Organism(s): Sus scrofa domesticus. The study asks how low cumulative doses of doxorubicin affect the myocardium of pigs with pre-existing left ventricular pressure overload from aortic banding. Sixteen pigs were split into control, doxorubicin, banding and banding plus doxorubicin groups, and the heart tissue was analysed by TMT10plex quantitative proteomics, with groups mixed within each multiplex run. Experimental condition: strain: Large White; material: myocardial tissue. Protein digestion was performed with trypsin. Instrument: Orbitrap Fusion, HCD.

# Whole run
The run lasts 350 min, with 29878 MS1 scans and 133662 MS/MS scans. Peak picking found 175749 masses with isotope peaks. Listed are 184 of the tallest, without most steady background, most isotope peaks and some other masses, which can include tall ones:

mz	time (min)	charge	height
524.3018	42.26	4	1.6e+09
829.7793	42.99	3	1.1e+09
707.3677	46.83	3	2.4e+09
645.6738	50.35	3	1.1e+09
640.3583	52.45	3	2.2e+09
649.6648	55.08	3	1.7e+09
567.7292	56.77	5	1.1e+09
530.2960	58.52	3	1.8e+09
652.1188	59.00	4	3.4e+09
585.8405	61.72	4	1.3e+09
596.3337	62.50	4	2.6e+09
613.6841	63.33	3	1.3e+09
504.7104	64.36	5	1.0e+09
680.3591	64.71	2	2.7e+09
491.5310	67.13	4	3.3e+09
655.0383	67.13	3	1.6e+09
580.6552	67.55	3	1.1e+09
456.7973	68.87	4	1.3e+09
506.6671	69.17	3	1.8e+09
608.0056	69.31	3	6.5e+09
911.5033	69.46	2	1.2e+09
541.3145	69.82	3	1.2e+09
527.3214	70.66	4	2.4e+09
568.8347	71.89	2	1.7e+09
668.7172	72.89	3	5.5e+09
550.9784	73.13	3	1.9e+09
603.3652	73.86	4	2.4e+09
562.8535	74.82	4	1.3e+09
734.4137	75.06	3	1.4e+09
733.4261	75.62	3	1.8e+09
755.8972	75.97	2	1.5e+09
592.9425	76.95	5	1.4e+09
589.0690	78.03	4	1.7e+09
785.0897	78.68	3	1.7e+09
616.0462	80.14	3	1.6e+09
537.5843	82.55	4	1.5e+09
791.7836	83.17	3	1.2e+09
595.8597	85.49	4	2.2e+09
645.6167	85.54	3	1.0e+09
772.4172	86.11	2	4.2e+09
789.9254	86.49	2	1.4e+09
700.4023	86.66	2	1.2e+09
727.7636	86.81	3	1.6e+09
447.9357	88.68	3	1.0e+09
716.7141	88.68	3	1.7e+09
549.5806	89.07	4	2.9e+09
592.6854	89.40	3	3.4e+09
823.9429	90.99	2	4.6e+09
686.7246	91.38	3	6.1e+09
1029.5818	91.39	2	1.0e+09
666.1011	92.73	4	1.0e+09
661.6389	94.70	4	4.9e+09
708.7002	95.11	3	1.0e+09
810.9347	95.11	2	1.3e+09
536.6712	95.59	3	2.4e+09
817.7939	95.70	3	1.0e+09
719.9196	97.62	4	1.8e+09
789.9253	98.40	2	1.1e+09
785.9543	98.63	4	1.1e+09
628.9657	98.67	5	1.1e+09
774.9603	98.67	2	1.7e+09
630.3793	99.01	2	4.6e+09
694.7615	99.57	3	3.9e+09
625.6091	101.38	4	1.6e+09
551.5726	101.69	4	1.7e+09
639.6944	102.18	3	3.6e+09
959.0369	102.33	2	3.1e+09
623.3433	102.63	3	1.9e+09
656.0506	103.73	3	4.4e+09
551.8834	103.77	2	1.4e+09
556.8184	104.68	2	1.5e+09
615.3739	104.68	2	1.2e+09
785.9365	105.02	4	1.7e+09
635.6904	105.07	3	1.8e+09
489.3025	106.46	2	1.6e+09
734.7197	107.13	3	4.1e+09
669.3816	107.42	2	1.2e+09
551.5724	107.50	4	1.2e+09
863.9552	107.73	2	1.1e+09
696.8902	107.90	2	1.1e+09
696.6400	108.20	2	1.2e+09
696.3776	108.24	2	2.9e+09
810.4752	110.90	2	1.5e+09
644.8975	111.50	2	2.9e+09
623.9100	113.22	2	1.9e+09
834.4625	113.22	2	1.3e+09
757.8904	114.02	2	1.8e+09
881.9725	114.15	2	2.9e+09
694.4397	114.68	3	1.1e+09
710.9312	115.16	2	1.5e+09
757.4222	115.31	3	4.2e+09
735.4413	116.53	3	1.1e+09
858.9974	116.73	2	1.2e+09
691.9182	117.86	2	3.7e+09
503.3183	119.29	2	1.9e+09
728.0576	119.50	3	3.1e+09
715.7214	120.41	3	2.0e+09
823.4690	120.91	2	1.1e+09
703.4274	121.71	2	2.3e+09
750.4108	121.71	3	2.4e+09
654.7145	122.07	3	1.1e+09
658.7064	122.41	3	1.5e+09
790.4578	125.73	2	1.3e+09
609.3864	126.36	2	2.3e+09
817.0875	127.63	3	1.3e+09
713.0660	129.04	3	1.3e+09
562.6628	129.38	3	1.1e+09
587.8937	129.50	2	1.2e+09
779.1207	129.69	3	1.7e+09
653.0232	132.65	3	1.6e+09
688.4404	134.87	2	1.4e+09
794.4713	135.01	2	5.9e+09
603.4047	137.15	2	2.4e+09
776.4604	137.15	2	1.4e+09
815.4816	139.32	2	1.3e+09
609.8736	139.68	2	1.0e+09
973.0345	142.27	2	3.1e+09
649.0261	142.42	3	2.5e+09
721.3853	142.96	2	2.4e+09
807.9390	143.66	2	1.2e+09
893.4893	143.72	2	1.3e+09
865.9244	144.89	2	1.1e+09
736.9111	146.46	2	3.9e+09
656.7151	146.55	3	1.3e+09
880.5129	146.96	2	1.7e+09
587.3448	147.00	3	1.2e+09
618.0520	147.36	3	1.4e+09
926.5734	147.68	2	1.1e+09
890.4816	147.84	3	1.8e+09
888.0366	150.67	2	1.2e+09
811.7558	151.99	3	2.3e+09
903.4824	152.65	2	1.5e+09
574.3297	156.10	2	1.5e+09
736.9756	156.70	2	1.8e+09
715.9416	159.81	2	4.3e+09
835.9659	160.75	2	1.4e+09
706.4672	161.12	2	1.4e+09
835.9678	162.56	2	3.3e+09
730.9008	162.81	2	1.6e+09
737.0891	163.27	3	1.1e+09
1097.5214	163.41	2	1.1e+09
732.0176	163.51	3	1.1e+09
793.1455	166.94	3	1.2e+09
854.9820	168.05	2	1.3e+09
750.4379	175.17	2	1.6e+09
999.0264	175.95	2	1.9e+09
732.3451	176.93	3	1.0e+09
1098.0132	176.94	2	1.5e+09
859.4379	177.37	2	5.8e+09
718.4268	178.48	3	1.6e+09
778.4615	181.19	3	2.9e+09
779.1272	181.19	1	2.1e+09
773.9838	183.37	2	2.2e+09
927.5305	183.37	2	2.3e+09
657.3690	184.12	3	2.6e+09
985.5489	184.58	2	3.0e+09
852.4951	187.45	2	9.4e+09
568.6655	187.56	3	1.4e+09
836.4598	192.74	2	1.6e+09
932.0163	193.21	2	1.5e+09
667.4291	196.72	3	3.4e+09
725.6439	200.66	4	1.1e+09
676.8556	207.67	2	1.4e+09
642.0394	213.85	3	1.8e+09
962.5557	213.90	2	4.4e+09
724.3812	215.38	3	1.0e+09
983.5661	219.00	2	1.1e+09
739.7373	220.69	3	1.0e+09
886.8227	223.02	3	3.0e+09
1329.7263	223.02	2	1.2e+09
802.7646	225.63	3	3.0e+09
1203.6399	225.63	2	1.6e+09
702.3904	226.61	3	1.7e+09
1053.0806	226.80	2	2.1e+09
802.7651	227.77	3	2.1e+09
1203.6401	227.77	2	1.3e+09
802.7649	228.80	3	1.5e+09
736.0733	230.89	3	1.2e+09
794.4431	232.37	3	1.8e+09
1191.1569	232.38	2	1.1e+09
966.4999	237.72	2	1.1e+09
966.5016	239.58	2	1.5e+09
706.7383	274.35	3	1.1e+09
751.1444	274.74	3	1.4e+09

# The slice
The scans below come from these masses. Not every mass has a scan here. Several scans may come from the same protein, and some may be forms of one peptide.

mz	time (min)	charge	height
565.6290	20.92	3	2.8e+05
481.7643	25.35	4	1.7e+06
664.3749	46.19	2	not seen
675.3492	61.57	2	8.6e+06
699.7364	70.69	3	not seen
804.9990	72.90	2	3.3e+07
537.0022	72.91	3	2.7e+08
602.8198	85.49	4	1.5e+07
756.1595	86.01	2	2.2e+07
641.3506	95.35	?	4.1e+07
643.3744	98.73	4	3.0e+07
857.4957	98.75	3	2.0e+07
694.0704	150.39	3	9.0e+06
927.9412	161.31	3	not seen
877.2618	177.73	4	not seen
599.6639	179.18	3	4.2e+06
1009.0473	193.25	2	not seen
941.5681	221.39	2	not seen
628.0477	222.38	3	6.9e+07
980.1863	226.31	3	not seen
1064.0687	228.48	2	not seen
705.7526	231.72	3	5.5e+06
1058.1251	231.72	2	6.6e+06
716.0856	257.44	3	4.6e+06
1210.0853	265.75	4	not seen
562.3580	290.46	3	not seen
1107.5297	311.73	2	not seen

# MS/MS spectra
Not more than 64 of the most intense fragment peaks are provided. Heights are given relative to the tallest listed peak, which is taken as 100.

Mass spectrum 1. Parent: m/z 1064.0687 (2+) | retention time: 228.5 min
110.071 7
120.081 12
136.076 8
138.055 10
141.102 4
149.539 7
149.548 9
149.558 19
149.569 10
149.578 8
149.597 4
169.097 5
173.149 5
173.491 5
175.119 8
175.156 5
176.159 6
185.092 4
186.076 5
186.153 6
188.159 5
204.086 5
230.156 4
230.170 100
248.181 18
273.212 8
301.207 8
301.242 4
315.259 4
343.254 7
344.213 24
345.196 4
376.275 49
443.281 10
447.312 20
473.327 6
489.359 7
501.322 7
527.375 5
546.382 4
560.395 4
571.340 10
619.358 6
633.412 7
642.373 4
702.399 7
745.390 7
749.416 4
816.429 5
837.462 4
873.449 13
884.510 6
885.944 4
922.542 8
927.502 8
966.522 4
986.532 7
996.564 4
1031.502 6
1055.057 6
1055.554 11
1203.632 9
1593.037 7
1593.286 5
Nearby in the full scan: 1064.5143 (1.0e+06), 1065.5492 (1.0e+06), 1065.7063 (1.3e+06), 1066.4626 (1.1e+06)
Fragment assignments: no assignments
Ranking: unidentified
Part of the spectrum fits: (tmt)-NVQAEEMVEFSSGLK(tmt), 2+, precursor 1063.56. Ions: y1 376.28, b2 443.28, y2 489.36, y3 546.38, b3 571.34, y4 633.41, b4 642.37, b7 1031.50

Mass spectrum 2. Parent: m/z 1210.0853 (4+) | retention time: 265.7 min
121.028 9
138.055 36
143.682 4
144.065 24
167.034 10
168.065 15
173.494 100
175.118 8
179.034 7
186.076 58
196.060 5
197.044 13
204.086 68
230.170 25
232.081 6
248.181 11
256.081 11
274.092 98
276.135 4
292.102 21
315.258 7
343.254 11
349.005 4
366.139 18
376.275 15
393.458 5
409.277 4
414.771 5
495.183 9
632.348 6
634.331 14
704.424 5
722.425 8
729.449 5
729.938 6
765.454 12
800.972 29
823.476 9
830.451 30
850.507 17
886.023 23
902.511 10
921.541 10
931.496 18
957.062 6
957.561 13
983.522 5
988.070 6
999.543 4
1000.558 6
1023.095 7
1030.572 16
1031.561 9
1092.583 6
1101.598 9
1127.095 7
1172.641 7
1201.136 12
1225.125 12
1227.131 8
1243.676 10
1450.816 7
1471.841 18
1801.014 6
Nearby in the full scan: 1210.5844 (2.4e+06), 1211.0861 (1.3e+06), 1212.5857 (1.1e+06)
Fragment assignments:
  274.09 oxonium NeuAc-H2O
  204.09 oxonium HexNAc
  186.08 oxonium HexNAc-H2O
  138.06 oxonium HexNAc fragment
  830.45 y7
  800.97 b14^2
  230.17 whole tag
  144.07 oxonium HexNAc fragment
  886.02 b16^2
  292.10 oxonium NeuAc
  931.50 y8
  1471.84 Y0^2
  366.14 oxonium HexHexNAc
  850.51 b15^2
  1030.57 y9
  168.07 oxonium HexNAc-2H2O
  634.33 y5
  957.56 b7
  765.45 b13^2
  921.54 b17^2
  1243.68 y12
  1101.60 y10
  175.12 y1
  1172.64 y11
  729.94 b12^2
  957.06 b18^2
  276.14 int QF
Ranking:
- (tmt)-RLGTAQTPPPPLAAVAAAVTPVPQFSR + O-linked sugar of composition HexNAc2Hex2NeuAc4 (+1894.646 Da) (site open) [fairly high, 90%]
Source protein: Basement membrane-specific heparan sulfate proteoglycan core protein (HSPG2, A0A8D0XTE7)

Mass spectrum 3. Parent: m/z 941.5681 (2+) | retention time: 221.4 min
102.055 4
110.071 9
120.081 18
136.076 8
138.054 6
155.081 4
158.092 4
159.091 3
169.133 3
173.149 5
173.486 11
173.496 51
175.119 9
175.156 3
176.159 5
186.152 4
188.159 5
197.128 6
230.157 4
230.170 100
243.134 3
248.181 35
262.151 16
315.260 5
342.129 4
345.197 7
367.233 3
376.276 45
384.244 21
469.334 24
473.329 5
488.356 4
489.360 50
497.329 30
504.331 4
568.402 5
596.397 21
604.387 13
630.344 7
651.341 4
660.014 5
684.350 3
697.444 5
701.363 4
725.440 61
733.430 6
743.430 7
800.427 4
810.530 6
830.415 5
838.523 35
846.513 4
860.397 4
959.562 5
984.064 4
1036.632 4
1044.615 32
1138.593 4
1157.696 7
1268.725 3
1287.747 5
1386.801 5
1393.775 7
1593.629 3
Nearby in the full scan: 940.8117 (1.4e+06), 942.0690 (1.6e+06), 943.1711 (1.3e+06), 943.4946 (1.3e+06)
Fragment assignments:
  230.17 whole tag
  725.44 b5
  838.52 b6
  1044.62 y8
  596.40 b4
  175.12 y1
  110.07 Imm-H
  1157.70 y9
  810.53 a6
  697.44 a5
  568.40 a4
  158.09 y1-NH3
  102.06 Imm-E
  1268.73 y10-H2O
Ranking:
- (tmt)-VGIPELIVQVRHHR [fairly high, 90%]
Source protein: Anoctamin (A0A480DU69)

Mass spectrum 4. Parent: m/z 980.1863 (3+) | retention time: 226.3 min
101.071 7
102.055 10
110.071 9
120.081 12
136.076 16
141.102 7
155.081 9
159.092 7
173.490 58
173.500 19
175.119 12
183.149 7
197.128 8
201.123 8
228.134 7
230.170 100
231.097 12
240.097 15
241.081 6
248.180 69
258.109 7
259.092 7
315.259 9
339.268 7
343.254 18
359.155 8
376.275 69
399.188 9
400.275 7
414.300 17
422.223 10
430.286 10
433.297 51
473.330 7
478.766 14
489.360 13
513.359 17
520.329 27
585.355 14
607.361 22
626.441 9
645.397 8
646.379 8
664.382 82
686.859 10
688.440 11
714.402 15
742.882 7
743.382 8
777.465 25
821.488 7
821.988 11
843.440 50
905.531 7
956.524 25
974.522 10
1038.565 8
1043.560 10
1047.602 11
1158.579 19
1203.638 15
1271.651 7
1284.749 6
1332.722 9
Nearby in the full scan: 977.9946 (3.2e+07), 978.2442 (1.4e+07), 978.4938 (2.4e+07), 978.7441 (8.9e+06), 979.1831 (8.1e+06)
Fragment assignments:
  230.17 whole tag
  843.44 y17^2
  956.52 y9
  343.25 b1
  513.36 b3
  414.30 b2
  478.77 y9^2
  120.08 Imm-F
  175.12 y1
  1043.56 y10
  315.26 a1
  101.07 Imm-Q
  159.09 Imm-W
Ranking:
- (tmt)-LAVSSAQAFFPTTGSAQSWGPAGLLSR isolated at M+2 [low, 40%]
Source protein: Signal transducing adaptor family member 2 (STAP2, A0A8D1HNW6), if the peptide is right

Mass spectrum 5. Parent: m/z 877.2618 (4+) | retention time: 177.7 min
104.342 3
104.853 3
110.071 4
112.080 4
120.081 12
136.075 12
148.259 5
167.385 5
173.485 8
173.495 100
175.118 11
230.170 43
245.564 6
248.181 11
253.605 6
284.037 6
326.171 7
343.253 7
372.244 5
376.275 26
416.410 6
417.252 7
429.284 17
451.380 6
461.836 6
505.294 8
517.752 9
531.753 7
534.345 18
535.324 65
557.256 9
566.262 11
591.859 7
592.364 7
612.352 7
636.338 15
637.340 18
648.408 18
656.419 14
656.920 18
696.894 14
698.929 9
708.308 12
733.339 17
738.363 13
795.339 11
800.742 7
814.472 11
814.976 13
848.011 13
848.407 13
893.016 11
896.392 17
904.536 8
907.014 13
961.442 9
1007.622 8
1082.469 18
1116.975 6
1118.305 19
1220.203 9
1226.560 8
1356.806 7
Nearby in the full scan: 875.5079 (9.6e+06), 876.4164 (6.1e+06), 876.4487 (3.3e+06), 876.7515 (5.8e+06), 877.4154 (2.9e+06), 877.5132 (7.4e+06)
Fragment assignments:
  535.32 b6^2
  230.17 whole tag
  656.92 y10^2 M+1
  648.41 b8^2
  429.28 b4^2
  656.42 y10^2
  907.01 b14^2
  175.12 y1
  698.93 b9^2
  904.54 y15^2
  326.17 int PDI
  372.24 b2
Ranking:
- (tmt)-AAQK(tmt)PDILTTGSGNPIGDK(tmt)LNILTAGPR [fairly high, 90%]
Source protein: Catalase (CAT, O62839)

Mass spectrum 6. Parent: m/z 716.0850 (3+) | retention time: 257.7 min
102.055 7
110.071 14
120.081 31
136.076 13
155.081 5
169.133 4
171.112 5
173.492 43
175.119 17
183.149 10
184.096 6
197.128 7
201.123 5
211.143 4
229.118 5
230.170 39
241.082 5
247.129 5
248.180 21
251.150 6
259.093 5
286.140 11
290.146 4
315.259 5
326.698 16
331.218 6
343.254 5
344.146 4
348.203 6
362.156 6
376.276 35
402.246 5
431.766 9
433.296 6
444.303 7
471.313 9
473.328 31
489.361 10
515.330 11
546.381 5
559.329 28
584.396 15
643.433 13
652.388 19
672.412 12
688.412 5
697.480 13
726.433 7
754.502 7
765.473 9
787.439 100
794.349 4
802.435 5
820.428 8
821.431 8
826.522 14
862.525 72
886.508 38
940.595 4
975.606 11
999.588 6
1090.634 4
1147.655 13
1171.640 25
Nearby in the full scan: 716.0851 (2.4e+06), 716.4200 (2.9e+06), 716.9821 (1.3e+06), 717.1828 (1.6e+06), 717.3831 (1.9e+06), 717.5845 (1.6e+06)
Fragment assignments:
  787.44 b5
  862.53 y7
  230.17 whole tag
  886.51 b6
  559.33 b3
  1171.64 b9
  652.39 y5
  175.12 y1
  326.70 y5^2
  110.07 Imm-H
  1147.66 y10
  672.41 b4
  975.61 y8
  286.14 int LGD
  515.33 y4
  183.15 int IP-CO
  431.77 y7^2
  765.47 y6
  444.30 b2
  348.20 int PLH
  251.15 int LH
  331.22 b1
  999.59 b7
  688.41 int PLHLNI
  201.12 int LD-CO
  229.12 int LD
  402.25 y3
  171.11 int LG
  211.14 int IP
  1090.63 y9
  344.15 int DLD
Ranking:
- (tmt)-TLDLDVLGDIPLHLNIR [high, 99%]
Source protein: Iron-sulfur cluster transfer protein NUBPL (NUBPL, A0A4X1T2Y4)

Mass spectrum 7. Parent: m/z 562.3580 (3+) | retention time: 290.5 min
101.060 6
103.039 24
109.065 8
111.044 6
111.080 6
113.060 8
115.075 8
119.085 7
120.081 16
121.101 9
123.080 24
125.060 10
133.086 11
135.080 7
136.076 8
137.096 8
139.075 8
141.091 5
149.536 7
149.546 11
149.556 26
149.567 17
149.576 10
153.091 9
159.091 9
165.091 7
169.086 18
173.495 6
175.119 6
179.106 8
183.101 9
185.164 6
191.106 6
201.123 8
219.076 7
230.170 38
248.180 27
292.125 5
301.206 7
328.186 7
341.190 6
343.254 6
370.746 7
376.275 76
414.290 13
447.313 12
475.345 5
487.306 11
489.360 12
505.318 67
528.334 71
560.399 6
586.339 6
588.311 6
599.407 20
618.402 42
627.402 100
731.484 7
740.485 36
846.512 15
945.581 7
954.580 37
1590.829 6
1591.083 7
Fragment assignments:
  627.40 b4
  376.28 y1
  528.33 b3
  505.32 y2
  618.40 y3
  230.17 whole tag
  954.58 b7
  740.49 b5
  599.41 a4
  846.51 y5
  414.29 b2
  487.31 y2-H2O
  945.58 y6
  301.21 b1
  328.19 int IVD
  731.48 y4
Ranking:
- (tmt)-ALNVIVDLLEK(tmt) [high, 99%]
Source protein: Secernin 3 (SCRN3, A0A8D0XPX0)

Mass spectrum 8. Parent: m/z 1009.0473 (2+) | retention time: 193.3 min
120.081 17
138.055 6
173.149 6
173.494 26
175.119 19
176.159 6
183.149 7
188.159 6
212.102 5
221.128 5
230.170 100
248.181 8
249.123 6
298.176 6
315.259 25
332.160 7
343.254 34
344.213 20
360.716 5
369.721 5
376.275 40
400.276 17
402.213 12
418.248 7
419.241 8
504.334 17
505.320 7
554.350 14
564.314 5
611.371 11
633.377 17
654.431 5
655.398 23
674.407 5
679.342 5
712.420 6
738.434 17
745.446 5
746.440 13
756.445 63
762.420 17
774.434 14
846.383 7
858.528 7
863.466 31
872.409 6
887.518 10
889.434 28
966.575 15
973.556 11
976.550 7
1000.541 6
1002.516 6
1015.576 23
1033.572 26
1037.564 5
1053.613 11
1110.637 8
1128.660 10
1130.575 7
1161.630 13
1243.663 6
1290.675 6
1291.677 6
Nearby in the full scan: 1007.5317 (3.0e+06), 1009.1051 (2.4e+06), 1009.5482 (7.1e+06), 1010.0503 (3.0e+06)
Fragment assignments:
  230.17 whole tag
  343.25 b1
  889.43 y7
  315.26 a1
  1015.58 b7
  175.12 y1
  400.28 b2
  120.08 Imm-F
  774.43 b5
  746.44 a5
  402.21 y3-NH3
  611.37 b4
  887.52 b6
  1128.66 b8
  419.24 y3
  1130.58 y9
  872.41 y7-NH3
  1002.52 y8
  1000.54 precursor-NH3^2
  1243.66 y10
Ranking:
- (tmt)-LGPNYLQIPVNC(cam)PFR [high, 99%]
Source protein: a variant or close relative of Catalase (CAT, O62839)

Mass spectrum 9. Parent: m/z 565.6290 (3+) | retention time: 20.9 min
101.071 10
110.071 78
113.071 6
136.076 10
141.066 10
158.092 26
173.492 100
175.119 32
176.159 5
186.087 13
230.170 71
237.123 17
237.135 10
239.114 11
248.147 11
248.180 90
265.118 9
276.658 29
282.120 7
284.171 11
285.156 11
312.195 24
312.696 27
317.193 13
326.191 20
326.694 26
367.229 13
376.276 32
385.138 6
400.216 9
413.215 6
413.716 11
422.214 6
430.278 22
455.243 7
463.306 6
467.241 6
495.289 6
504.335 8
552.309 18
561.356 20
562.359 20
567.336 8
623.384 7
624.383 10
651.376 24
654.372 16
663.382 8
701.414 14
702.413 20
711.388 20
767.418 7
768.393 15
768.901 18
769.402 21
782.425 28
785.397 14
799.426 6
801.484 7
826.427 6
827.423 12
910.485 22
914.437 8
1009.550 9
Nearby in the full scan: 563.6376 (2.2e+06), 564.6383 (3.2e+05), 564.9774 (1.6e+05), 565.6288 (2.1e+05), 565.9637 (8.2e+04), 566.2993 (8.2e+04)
Fragment assignments:
  110.07 Imm-H
  175.12 y1
  782.43 y8
  158.09 a2
  910.49 y9
  430.28 y4
  711.39 y7
  654.37 y6
  785.40 b7
  186.09 b2
  317.19 y3
  285.16 b3
  284.17 y5^2
  136.08 Imm-Y
  101.07 Imm-Q
  1009.55 y10
  567.34 y5
  282.12 int GSH
  422.21 b4
Ranking:
- NAVHTYVQAGSHLAAR [high, 99%]
Source protein: Catalase (CAT, O62839)

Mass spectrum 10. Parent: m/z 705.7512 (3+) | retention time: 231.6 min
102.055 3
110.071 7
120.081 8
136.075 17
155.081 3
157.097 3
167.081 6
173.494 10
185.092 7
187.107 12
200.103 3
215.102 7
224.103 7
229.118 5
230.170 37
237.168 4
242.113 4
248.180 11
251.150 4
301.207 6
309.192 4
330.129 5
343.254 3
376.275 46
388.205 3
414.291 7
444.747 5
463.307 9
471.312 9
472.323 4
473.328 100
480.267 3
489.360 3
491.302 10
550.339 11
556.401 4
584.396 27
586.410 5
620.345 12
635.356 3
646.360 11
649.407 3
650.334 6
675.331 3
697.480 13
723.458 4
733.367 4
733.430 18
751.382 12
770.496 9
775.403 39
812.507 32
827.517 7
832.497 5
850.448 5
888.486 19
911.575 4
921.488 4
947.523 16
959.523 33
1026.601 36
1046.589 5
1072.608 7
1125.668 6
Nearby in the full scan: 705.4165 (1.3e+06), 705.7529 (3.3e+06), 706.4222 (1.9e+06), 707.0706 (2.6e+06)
Fragment assignments:
  473.33 y2
  376.28 y1
  230.17 whole tag
  1026.60 b8
  812.51 b6
  584.40 b4
  136.08 Imm-Y
  697.48 b5
  187.11 int DV-CO
  770.50 y5
  471.31 b3
  224.10 int GPS-H2O
  215.10 int DV
  827.52 y6
  414.29 b2
  185.09 int PS
  1125.67 b9
  301.21 b1
  167.08 int PS-H2O
  229.12 int LD
  586.41 y3
  330.13 int DVD
  237.17 y2^2
  911.58 b7
  242.11 int GPS
  556.40 a4
  157.10 int PS-CO
  155.08 int GP
Ranking:
- (tmt)-AIGLLDVDVYGPSIPK(tmt) [high, 99%]
Source protein: Iron-sulfur cluster transfer protein NUBPL (NUBPL, A0A4X1T2Y4)
Probably mixed in: (tmt)-SLTDELALVDVLEDK(tmt), 3+, precursor 706.73. Ions: y2 491.30, y3 620.35, b4 646.36, y4 733.43, b5 775.40, y5 832.50, b6 888.49, y6 947.52, b7 959.52, y7 1046.59, b8 1072.61

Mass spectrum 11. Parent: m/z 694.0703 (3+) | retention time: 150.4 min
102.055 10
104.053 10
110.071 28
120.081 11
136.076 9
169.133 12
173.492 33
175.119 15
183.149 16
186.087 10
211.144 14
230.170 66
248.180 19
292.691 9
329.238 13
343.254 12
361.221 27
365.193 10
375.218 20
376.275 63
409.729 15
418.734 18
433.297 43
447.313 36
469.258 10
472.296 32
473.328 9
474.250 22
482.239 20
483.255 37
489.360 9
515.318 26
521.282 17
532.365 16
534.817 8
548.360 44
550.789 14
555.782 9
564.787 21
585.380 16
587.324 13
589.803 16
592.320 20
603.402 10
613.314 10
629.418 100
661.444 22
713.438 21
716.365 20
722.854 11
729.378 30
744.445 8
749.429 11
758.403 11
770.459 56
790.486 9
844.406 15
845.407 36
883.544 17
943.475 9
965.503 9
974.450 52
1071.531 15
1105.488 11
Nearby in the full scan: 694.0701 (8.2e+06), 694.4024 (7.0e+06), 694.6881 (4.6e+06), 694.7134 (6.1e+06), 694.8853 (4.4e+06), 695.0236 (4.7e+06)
Fragment assignments:
  629.42 y4
  230.17 whole tag
  376.28 y1
  433.30 y2
  483.26 b6^2
  110.07 Imm-H
  515.32 b2
  474.25 b6-H2O^2
  564.79 b7^2
  375.22 b4^2
  418.73 b5^2
  532.37 y3
  409.73 b5-H2O^2
  329.24 b1
  749.43 b4
  613.31 b8^2
  102.06 Imm-E
  136.08 Imm-Y
  965.50 b6
  555.78 b7-H2O^2
Ranking:
- (tmt)-VWPHSEYPLIPVGK(tmt) [high, 99%]
Source protein: Catalase (CAT, O62839)
Probably mixed in: (tmt)-LELQGIQGAVDHAAAFGR, 3+, precursor 694.71. Ions: y1 175.12, b2 472.30, y5 521.28, b3 585.38, y6 592.32, b4 713.44, y7 729.38, b5 770.46, y8 844.41, b6 883.54, y9 943.48, y11 1071.53

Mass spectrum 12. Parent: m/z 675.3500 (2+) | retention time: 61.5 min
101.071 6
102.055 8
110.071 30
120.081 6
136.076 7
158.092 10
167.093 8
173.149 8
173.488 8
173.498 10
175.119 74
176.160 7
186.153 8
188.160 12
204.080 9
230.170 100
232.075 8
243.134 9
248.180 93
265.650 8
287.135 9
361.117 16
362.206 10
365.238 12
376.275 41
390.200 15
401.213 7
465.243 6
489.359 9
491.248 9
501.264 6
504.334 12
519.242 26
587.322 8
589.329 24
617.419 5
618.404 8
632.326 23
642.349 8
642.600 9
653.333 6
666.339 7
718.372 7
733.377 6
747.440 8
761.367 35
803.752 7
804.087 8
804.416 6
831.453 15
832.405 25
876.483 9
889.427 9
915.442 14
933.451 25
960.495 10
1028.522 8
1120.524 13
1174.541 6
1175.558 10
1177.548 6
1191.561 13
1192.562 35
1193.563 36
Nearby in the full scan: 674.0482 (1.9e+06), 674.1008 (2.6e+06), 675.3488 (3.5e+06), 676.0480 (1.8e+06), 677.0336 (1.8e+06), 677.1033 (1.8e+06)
Fragment assignments:
  230.17 whole tag
  175.12 y1
  761.37 b4
  519.24 b2
  933.45 b6
  832.41 b5
  589.33 y5
  632.33 b3
  831.45 y7
  390.20 b1
  915.44 b6-H2O
  960.50 y8
  158.09 y1-NH3
  362.21 a1
  287.14 y2-NH3
  491.25 a2
  102.06 Imm-E
  1028.52 b7-H2O
  718.37 y6
  666.34 precursor-H2O^2
  733.38 a4
  501.26 y4-NH3
  804.42 a5
Ranking:
- (tmt)-C(cam)EIEATLER [high, 99%]
Source protein: Mitogen-activated protein kinase kinase kinase 20 (MAP3K20, A0A8D1PUC0)

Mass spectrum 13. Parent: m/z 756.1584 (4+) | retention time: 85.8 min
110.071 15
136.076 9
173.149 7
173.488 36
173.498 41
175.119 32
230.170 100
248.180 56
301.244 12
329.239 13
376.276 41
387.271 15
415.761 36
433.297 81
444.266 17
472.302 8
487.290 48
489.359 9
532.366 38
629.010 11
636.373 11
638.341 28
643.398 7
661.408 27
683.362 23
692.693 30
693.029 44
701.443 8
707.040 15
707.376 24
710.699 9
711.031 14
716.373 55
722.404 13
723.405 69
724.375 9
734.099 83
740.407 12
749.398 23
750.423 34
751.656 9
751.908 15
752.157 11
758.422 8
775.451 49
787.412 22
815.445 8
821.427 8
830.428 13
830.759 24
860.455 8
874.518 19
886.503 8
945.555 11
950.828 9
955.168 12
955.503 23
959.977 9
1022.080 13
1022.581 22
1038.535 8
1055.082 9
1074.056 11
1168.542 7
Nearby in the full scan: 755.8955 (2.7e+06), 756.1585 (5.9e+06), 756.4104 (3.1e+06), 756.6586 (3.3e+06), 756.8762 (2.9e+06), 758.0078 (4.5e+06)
Fragment assignments: no assignments
Ranking: unidentified

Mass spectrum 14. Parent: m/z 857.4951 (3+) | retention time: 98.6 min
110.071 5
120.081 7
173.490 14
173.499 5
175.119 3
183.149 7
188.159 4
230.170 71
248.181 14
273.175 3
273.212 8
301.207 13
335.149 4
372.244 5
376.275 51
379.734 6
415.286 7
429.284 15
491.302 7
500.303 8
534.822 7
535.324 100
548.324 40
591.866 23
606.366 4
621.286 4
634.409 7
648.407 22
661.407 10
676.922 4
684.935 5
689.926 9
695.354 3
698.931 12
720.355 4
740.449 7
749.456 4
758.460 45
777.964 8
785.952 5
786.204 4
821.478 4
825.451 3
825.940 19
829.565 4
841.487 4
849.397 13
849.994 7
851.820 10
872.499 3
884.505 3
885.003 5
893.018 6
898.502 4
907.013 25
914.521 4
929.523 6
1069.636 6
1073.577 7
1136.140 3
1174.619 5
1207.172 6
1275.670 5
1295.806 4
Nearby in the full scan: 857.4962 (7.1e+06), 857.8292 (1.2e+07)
Relative to scan 5, this peptide measures about 935.55 Da lighter. The peaks in common include that scan's b2, b4^2, b6^2, b8^2, b9^2 and b14^2.
Fragment assignments:
  535.32 b6^2
  230.17 whole tag
  376.28 y1
  758.46 y5
  548.32 y3
  907.01 b14^2
  591.87 b7^2
  648.41 b8^2
  429.28 b4^2
  301.21 b1
  698.93 b9^2
  851.82 precursor-NH3^3
  661.41 y4
  689.93 b9-H2O^2
  500.30 b3
  777.96 b11^2
  273.21 a1
  491.30 y2
  849.99 b13^2
  1073.58 y9
  740.45 y5-H2O
  929.52 y7
  379.73 y5^2
  1069.64 b6
  1174.62 y10
  372.24 b2
  1275.67 y11
  821.48 b12^2
  749.46 b10^2
  898.50 b14-NH3^2
  1295.81 b8
  841.49 b13-NH3^2
  872.50 y6
Ranking:
- (tmt)-AAQK(tmt)PDILTTGSGNPIGDK(tmt) [high, 99%]
Source protein: Catalase (CAT, O62839)

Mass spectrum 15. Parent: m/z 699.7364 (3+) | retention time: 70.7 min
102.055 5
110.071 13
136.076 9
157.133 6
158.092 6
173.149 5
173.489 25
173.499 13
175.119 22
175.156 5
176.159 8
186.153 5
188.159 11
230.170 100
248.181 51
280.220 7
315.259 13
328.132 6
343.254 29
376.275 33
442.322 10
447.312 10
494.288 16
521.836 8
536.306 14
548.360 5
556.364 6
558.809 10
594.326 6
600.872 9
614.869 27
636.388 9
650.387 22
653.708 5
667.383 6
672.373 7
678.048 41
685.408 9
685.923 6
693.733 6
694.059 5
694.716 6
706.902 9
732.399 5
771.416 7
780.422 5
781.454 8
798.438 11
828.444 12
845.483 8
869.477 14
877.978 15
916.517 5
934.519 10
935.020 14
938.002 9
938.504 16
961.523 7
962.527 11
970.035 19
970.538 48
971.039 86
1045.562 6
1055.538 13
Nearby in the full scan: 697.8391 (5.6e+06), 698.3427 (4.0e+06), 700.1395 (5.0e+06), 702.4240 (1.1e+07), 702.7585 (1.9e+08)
Fragment assignments:
  230.17 whole tag
  376.28 y1
  343.25 b1
  614.87 b7^2
  650.39 b8^2
  877.98 y11^2
  869.48 y5
  536.31 y2
  315.26 a1
  1055.54 y7
  828.44 y10^2
  798.44 y4
  442.32 b2
  706.90 y8^2
  685.41 b4
  136.08 Imm-Y
  521.84 b5^2
  781.45 b10^2
  771.42 y9^2
  693.73 precursor-H2O^3
  556.36 b3
  780.42 y4-H2O
  694.06 precursor-NH3^3
  102.06 Imm-E
Ranking:
- (tmt)-LVNEK(tmt)GEAVYC(cam)K(tmt) [high, 99%]
Source protein: Catalase (CAT, O62839)

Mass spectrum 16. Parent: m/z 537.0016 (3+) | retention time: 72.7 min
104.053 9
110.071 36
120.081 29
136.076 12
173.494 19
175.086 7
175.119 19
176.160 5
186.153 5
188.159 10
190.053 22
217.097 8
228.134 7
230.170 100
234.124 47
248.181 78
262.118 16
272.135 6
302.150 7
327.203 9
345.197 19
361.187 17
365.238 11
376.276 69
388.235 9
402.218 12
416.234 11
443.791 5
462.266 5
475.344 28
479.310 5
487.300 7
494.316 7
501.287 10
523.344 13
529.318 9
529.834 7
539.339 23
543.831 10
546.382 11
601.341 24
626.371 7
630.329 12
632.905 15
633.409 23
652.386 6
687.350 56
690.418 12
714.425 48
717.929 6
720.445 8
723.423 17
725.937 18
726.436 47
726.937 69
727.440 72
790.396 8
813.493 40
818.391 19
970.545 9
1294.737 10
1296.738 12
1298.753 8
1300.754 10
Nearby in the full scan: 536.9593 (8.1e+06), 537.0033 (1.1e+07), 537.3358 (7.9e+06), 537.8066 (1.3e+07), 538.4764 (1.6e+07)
Fragment assignments:
  230.17 whole tag
  376.28 y1
  120.08 Imm-F
  633.41 y7^2 M+1
  345.20 b1
  723.42 y4
  632.91 y7^2
  523.34 y2
  416.23 b2
  543.83 b6^2
  529.32 b3
  388.24 a2
  652.39 y3
  479.31 b5^2
  443.79 b4^2
Ranking:
- (tmt)-DALK(tmt)AEFK(tmt) [high, 99%]
Source protein: ATP synthase F1 subunit epsilon (A0A8D0X6E8)

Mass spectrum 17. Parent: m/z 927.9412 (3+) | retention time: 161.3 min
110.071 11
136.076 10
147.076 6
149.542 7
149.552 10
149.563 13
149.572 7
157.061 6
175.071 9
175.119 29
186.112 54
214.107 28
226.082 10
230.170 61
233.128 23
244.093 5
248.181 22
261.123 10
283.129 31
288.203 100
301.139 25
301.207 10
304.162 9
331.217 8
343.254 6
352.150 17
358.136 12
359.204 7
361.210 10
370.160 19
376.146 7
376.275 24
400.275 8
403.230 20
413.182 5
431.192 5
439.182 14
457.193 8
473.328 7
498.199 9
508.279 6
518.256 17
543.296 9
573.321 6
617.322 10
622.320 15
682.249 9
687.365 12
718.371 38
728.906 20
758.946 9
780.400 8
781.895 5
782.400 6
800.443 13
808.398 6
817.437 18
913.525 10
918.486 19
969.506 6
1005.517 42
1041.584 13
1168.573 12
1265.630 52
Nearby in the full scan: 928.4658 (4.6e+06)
Fragment assignments: no assignments
Ranking: unidentified

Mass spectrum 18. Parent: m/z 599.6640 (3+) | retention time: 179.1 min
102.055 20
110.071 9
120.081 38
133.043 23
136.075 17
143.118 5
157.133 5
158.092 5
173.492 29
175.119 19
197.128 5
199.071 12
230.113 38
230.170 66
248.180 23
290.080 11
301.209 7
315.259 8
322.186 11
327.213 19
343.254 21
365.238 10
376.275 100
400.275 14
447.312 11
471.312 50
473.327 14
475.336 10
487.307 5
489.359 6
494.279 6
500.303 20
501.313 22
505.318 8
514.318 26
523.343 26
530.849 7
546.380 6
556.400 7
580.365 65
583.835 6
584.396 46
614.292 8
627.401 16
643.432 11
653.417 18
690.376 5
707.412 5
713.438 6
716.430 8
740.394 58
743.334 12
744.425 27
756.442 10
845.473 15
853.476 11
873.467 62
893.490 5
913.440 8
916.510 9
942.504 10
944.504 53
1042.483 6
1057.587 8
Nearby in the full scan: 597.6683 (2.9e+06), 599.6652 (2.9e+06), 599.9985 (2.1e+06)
Fragment assignments:
  376.28 y1
  230.17 whole tag
  580.37 y3
  873.47 b5
  740.39 y4
  944.50 b6
  471.31 b2
  584.40 b3
  120.08 Imm-F
  744.43 b4
  523.34 y2
  133.04 Imm-C(cam)
  343.25 b1
  102.06 Imm-E
  845.47 a5
  853.48 y5
  290.08 int C(cam)E
  916.51 a6
  315.26 a1
  1057.59 b7
  716.43 a4
  556.40 a3
Ranking:
- (tmt)-IQLC(cam)EALC(cam)GFK(tmt) [high, 99%]
Source protein: DnaJ heat shock protein family (Hsp40) member A4 (A0A8D1HV67)

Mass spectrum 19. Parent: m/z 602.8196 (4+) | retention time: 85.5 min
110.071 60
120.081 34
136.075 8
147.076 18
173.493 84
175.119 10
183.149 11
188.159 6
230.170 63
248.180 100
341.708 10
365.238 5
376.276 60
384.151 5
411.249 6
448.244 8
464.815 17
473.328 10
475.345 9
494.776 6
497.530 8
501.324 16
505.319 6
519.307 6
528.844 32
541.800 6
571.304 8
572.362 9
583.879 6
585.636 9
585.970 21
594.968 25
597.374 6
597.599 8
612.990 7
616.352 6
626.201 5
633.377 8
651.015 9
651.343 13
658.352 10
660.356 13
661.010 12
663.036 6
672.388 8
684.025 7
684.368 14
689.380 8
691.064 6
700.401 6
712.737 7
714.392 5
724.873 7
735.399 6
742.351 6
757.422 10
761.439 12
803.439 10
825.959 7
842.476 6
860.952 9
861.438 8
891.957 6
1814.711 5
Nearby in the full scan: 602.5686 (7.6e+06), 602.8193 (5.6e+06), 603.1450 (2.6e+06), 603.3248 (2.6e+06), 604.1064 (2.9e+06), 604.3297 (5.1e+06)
Fragment assignments: no assignments
Ranking: unidentified

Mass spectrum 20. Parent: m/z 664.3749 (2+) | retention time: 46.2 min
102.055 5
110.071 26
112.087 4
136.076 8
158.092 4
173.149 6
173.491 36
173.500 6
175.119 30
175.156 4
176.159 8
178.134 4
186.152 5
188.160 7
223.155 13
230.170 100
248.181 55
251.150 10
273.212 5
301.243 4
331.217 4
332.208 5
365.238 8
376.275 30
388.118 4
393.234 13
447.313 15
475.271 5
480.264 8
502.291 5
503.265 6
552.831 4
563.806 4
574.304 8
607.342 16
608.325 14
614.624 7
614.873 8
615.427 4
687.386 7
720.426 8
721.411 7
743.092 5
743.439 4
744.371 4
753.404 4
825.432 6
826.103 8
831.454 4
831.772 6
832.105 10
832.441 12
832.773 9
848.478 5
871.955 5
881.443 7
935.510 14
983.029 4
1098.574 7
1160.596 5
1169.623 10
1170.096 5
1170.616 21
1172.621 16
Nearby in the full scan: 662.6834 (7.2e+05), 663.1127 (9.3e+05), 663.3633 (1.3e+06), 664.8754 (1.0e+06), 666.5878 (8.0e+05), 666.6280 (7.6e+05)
Fragment assignments:
  230.17 whole tag
  376.28 y1
  607.34 y3
  447.31 y2
  935.51 y6
  608.33 b3
  393.23 b1
  720.43 y4
  365.24 a1
  480.26 b2
  136.08 Imm-Y
  881.44 b5
  721.41 b4
  848.48 y5
  831.45 y5-NH3
Ranking:
- (tmt)-YSQIC(cam)AK(tmt) [high, 99%]
Source protein: ATP synthase F1 subunit epsilon (A0A8D0X6E8)

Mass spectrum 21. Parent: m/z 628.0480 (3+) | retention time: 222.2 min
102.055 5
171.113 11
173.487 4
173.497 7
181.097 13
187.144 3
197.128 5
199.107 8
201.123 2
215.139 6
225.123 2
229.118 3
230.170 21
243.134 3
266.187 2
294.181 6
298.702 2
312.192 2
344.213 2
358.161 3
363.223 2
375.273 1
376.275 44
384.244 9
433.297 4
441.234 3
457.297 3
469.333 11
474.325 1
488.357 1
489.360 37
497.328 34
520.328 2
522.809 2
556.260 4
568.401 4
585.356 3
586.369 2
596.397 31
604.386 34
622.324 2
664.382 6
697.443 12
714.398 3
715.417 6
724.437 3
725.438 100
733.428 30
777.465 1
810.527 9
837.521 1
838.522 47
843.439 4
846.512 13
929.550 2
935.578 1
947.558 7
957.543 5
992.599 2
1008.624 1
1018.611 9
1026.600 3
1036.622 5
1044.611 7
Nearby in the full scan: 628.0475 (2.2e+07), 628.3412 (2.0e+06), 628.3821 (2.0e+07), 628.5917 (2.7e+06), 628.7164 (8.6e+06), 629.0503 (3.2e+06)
Same neutral mass as scan 3, in a different charge state. Shared peaks include scan 3's b4, b5, b6 and y8.
Fragment assignments:
  725.44 b5
  838.52 b6
  596.40 b4
  230.17 whole tag
  697.44 a5
  810.53 a6
  1044.61 y8
  102.06 Imm-E
  568.40 a4
  522.81 y8^2
  225.12 y3^2
  777.47 y13^2
Ranking:
- (tmt)-VGIPELIVQVRHHR [fairly high, 85%]
Source protein: Anoctamin (A0A480DU69)

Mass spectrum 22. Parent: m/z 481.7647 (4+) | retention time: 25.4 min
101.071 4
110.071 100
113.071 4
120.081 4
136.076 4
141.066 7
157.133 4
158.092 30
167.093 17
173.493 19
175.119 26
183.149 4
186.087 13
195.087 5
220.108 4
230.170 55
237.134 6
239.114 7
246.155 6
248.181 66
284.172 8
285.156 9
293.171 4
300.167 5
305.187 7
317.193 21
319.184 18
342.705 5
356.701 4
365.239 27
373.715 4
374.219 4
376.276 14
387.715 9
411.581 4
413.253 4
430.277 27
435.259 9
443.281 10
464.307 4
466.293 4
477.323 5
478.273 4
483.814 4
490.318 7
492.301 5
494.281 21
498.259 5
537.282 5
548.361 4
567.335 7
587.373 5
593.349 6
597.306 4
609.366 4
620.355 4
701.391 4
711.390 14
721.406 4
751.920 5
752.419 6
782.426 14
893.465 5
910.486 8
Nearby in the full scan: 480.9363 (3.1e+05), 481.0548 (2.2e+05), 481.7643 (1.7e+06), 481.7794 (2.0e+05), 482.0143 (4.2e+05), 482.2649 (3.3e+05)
Relative to scan 9, the neutral mass is about 229.16 Da heavier. Recurring here: that scan's y1, y3, y4, y5, y5^2, y7, y8 and y9.
Fragment assignments:
  110.07 Imm-H
  230.17 whole tag
  158.09 y1-NH3
  430.28 y4
  175.12 y1
  317.19 y3
  782.43 y8
  711.39 y7
  910.49 y9
  284.17 y5^2
  567.34 y5
  752.42 b5
  246.16 y2
  893.47 y9-NH3
  300.17 y3-NH3
  101.07 Imm-Q
  413.25 y4-NH3
  136.08 Imm-Y
Ranking:
- (tmt)-NAVHTYVQAGSHLAAR [high, 98%]
Source protein: Catalase (CAT, O62839)

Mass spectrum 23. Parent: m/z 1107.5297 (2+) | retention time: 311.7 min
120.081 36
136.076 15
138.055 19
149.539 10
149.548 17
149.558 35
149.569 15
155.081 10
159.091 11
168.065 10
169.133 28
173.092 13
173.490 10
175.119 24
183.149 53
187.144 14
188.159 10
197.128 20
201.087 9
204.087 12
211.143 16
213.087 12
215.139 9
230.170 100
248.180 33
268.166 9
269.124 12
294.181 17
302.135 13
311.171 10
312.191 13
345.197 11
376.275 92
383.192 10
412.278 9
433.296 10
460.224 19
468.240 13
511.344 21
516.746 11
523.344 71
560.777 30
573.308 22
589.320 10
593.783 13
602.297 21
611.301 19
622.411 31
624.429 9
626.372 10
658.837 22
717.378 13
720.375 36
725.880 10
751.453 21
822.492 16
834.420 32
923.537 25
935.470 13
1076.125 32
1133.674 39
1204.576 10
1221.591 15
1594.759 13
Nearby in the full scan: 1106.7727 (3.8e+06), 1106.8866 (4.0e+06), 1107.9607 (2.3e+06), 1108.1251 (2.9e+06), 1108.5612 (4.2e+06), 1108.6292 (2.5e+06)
Fragment assignments: no assignments
Ranking: not identified

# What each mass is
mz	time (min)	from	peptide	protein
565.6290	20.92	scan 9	NAVHTYVQAGSHLAAR	CAT
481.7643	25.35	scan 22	(tmt)-NAVHTYVQAGSHLAAR	CAT
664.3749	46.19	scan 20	(tmt)-YSQIC(cam)AK(tmt)	ATP synthase F1 subunit epsilon (A0A8D0X6E8)
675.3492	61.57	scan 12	(tmt)-C(cam)EIEATLER	MAP3K20
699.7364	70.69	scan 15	(tmt)-LVNEK(tmt)GEAVYC(cam)K(tmt)	CAT
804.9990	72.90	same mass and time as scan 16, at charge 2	(tmt)-DALK(tmt)AEFK(tmt)	ATP synthase F1 subunit epsilon (A0A8D0X6E8)
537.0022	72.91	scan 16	(tmt)-DALK(tmt)AEFK(tmt)	ATP synthase F1 subunit epsilon (A0A8D0X6E8)
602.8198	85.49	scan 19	unknown	-
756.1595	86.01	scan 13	unknown	-
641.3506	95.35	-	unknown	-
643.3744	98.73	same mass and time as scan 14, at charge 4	(tmt)-AAQK(tmt)PDILTTGSGNPIGDK(tmt)	CAT
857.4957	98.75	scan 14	(tmt)-AAQK(tmt)PDILTTGSGNPIGDK(tmt)	CAT
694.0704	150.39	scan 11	(tmt)-VWPHSEYPLIPVGK(tmt)	CAT
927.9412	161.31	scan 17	unknown	-
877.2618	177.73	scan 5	(tmt)-AAQK(tmt)PDILTTGSGNPIGDK(tmt)LNILTAGPR	CAT
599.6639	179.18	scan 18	(tmt)-IQLC(cam)EALC(cam)GFK(tmt)	DnaJ heat shock protein family (Hsp40) member A4 (A0A8D1HV67)
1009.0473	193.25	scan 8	(tmt)-LGPNYLQIPVNC(cam)PFR	a variant or close relative of CAT
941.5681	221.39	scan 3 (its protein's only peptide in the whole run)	(tmt)-VGIPELIVQVRHHR	Anoctamin (A0A480DU69) (rests on one peptide)
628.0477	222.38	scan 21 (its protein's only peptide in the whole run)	(tmt)-VGIPELIVQVRHHR	Anoctamin (A0A480DU69) (rests on one peptide)
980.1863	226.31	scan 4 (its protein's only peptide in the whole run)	(tmt)-LAVSSAQAFFPTTGSAQSWGPAGLLSR isolated at M+2 (only a guess)	STAP2, if the peptide is right (rests on one peptide)
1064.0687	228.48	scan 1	unknown	-
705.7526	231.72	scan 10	(tmt)-AIGLLDVDVYGPSIPK(tmt)	NUBPL
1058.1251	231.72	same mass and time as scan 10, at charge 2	(tmt)-AIGLLDVDVYGPSIPK(tmt)	NUBPL
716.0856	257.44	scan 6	(tmt)-TLDLDVLGDIPLHLNIR	NUBPL
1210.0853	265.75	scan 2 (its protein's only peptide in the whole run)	(tmt)-RLGTAQTPPPPLAAVAAAVTPVPQFSR plus O-linked sugar of composition HexNAc2Hex2NeuAc4 (+1894.646 Da), site not determined	HSPG2 (rests on one peptide)
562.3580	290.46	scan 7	(tmt)-ALNVIVDLLEK(tmt)	SCRN3
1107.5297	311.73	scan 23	unknown	-

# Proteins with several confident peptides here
- Scans 5, 8, 9, 11, 14, 15 and 22: 6 peptides of Catalase (CAT, O62839) or of its close relatives.
- Scans 6 and 10: 2 peptides of Iron-sulfur cluster transfer protein NUBPL (NUBPL, A0A4X1T2Y4). These scans cover residues 79-94 and 244-260 of its 298 residues.
- Scans 16 and 20: 2 peptides of ATP synthase F1 subunit epsilon (A0A8D0X6E8). These scans cover residues 106-112 and 116-123 of its 142 residues.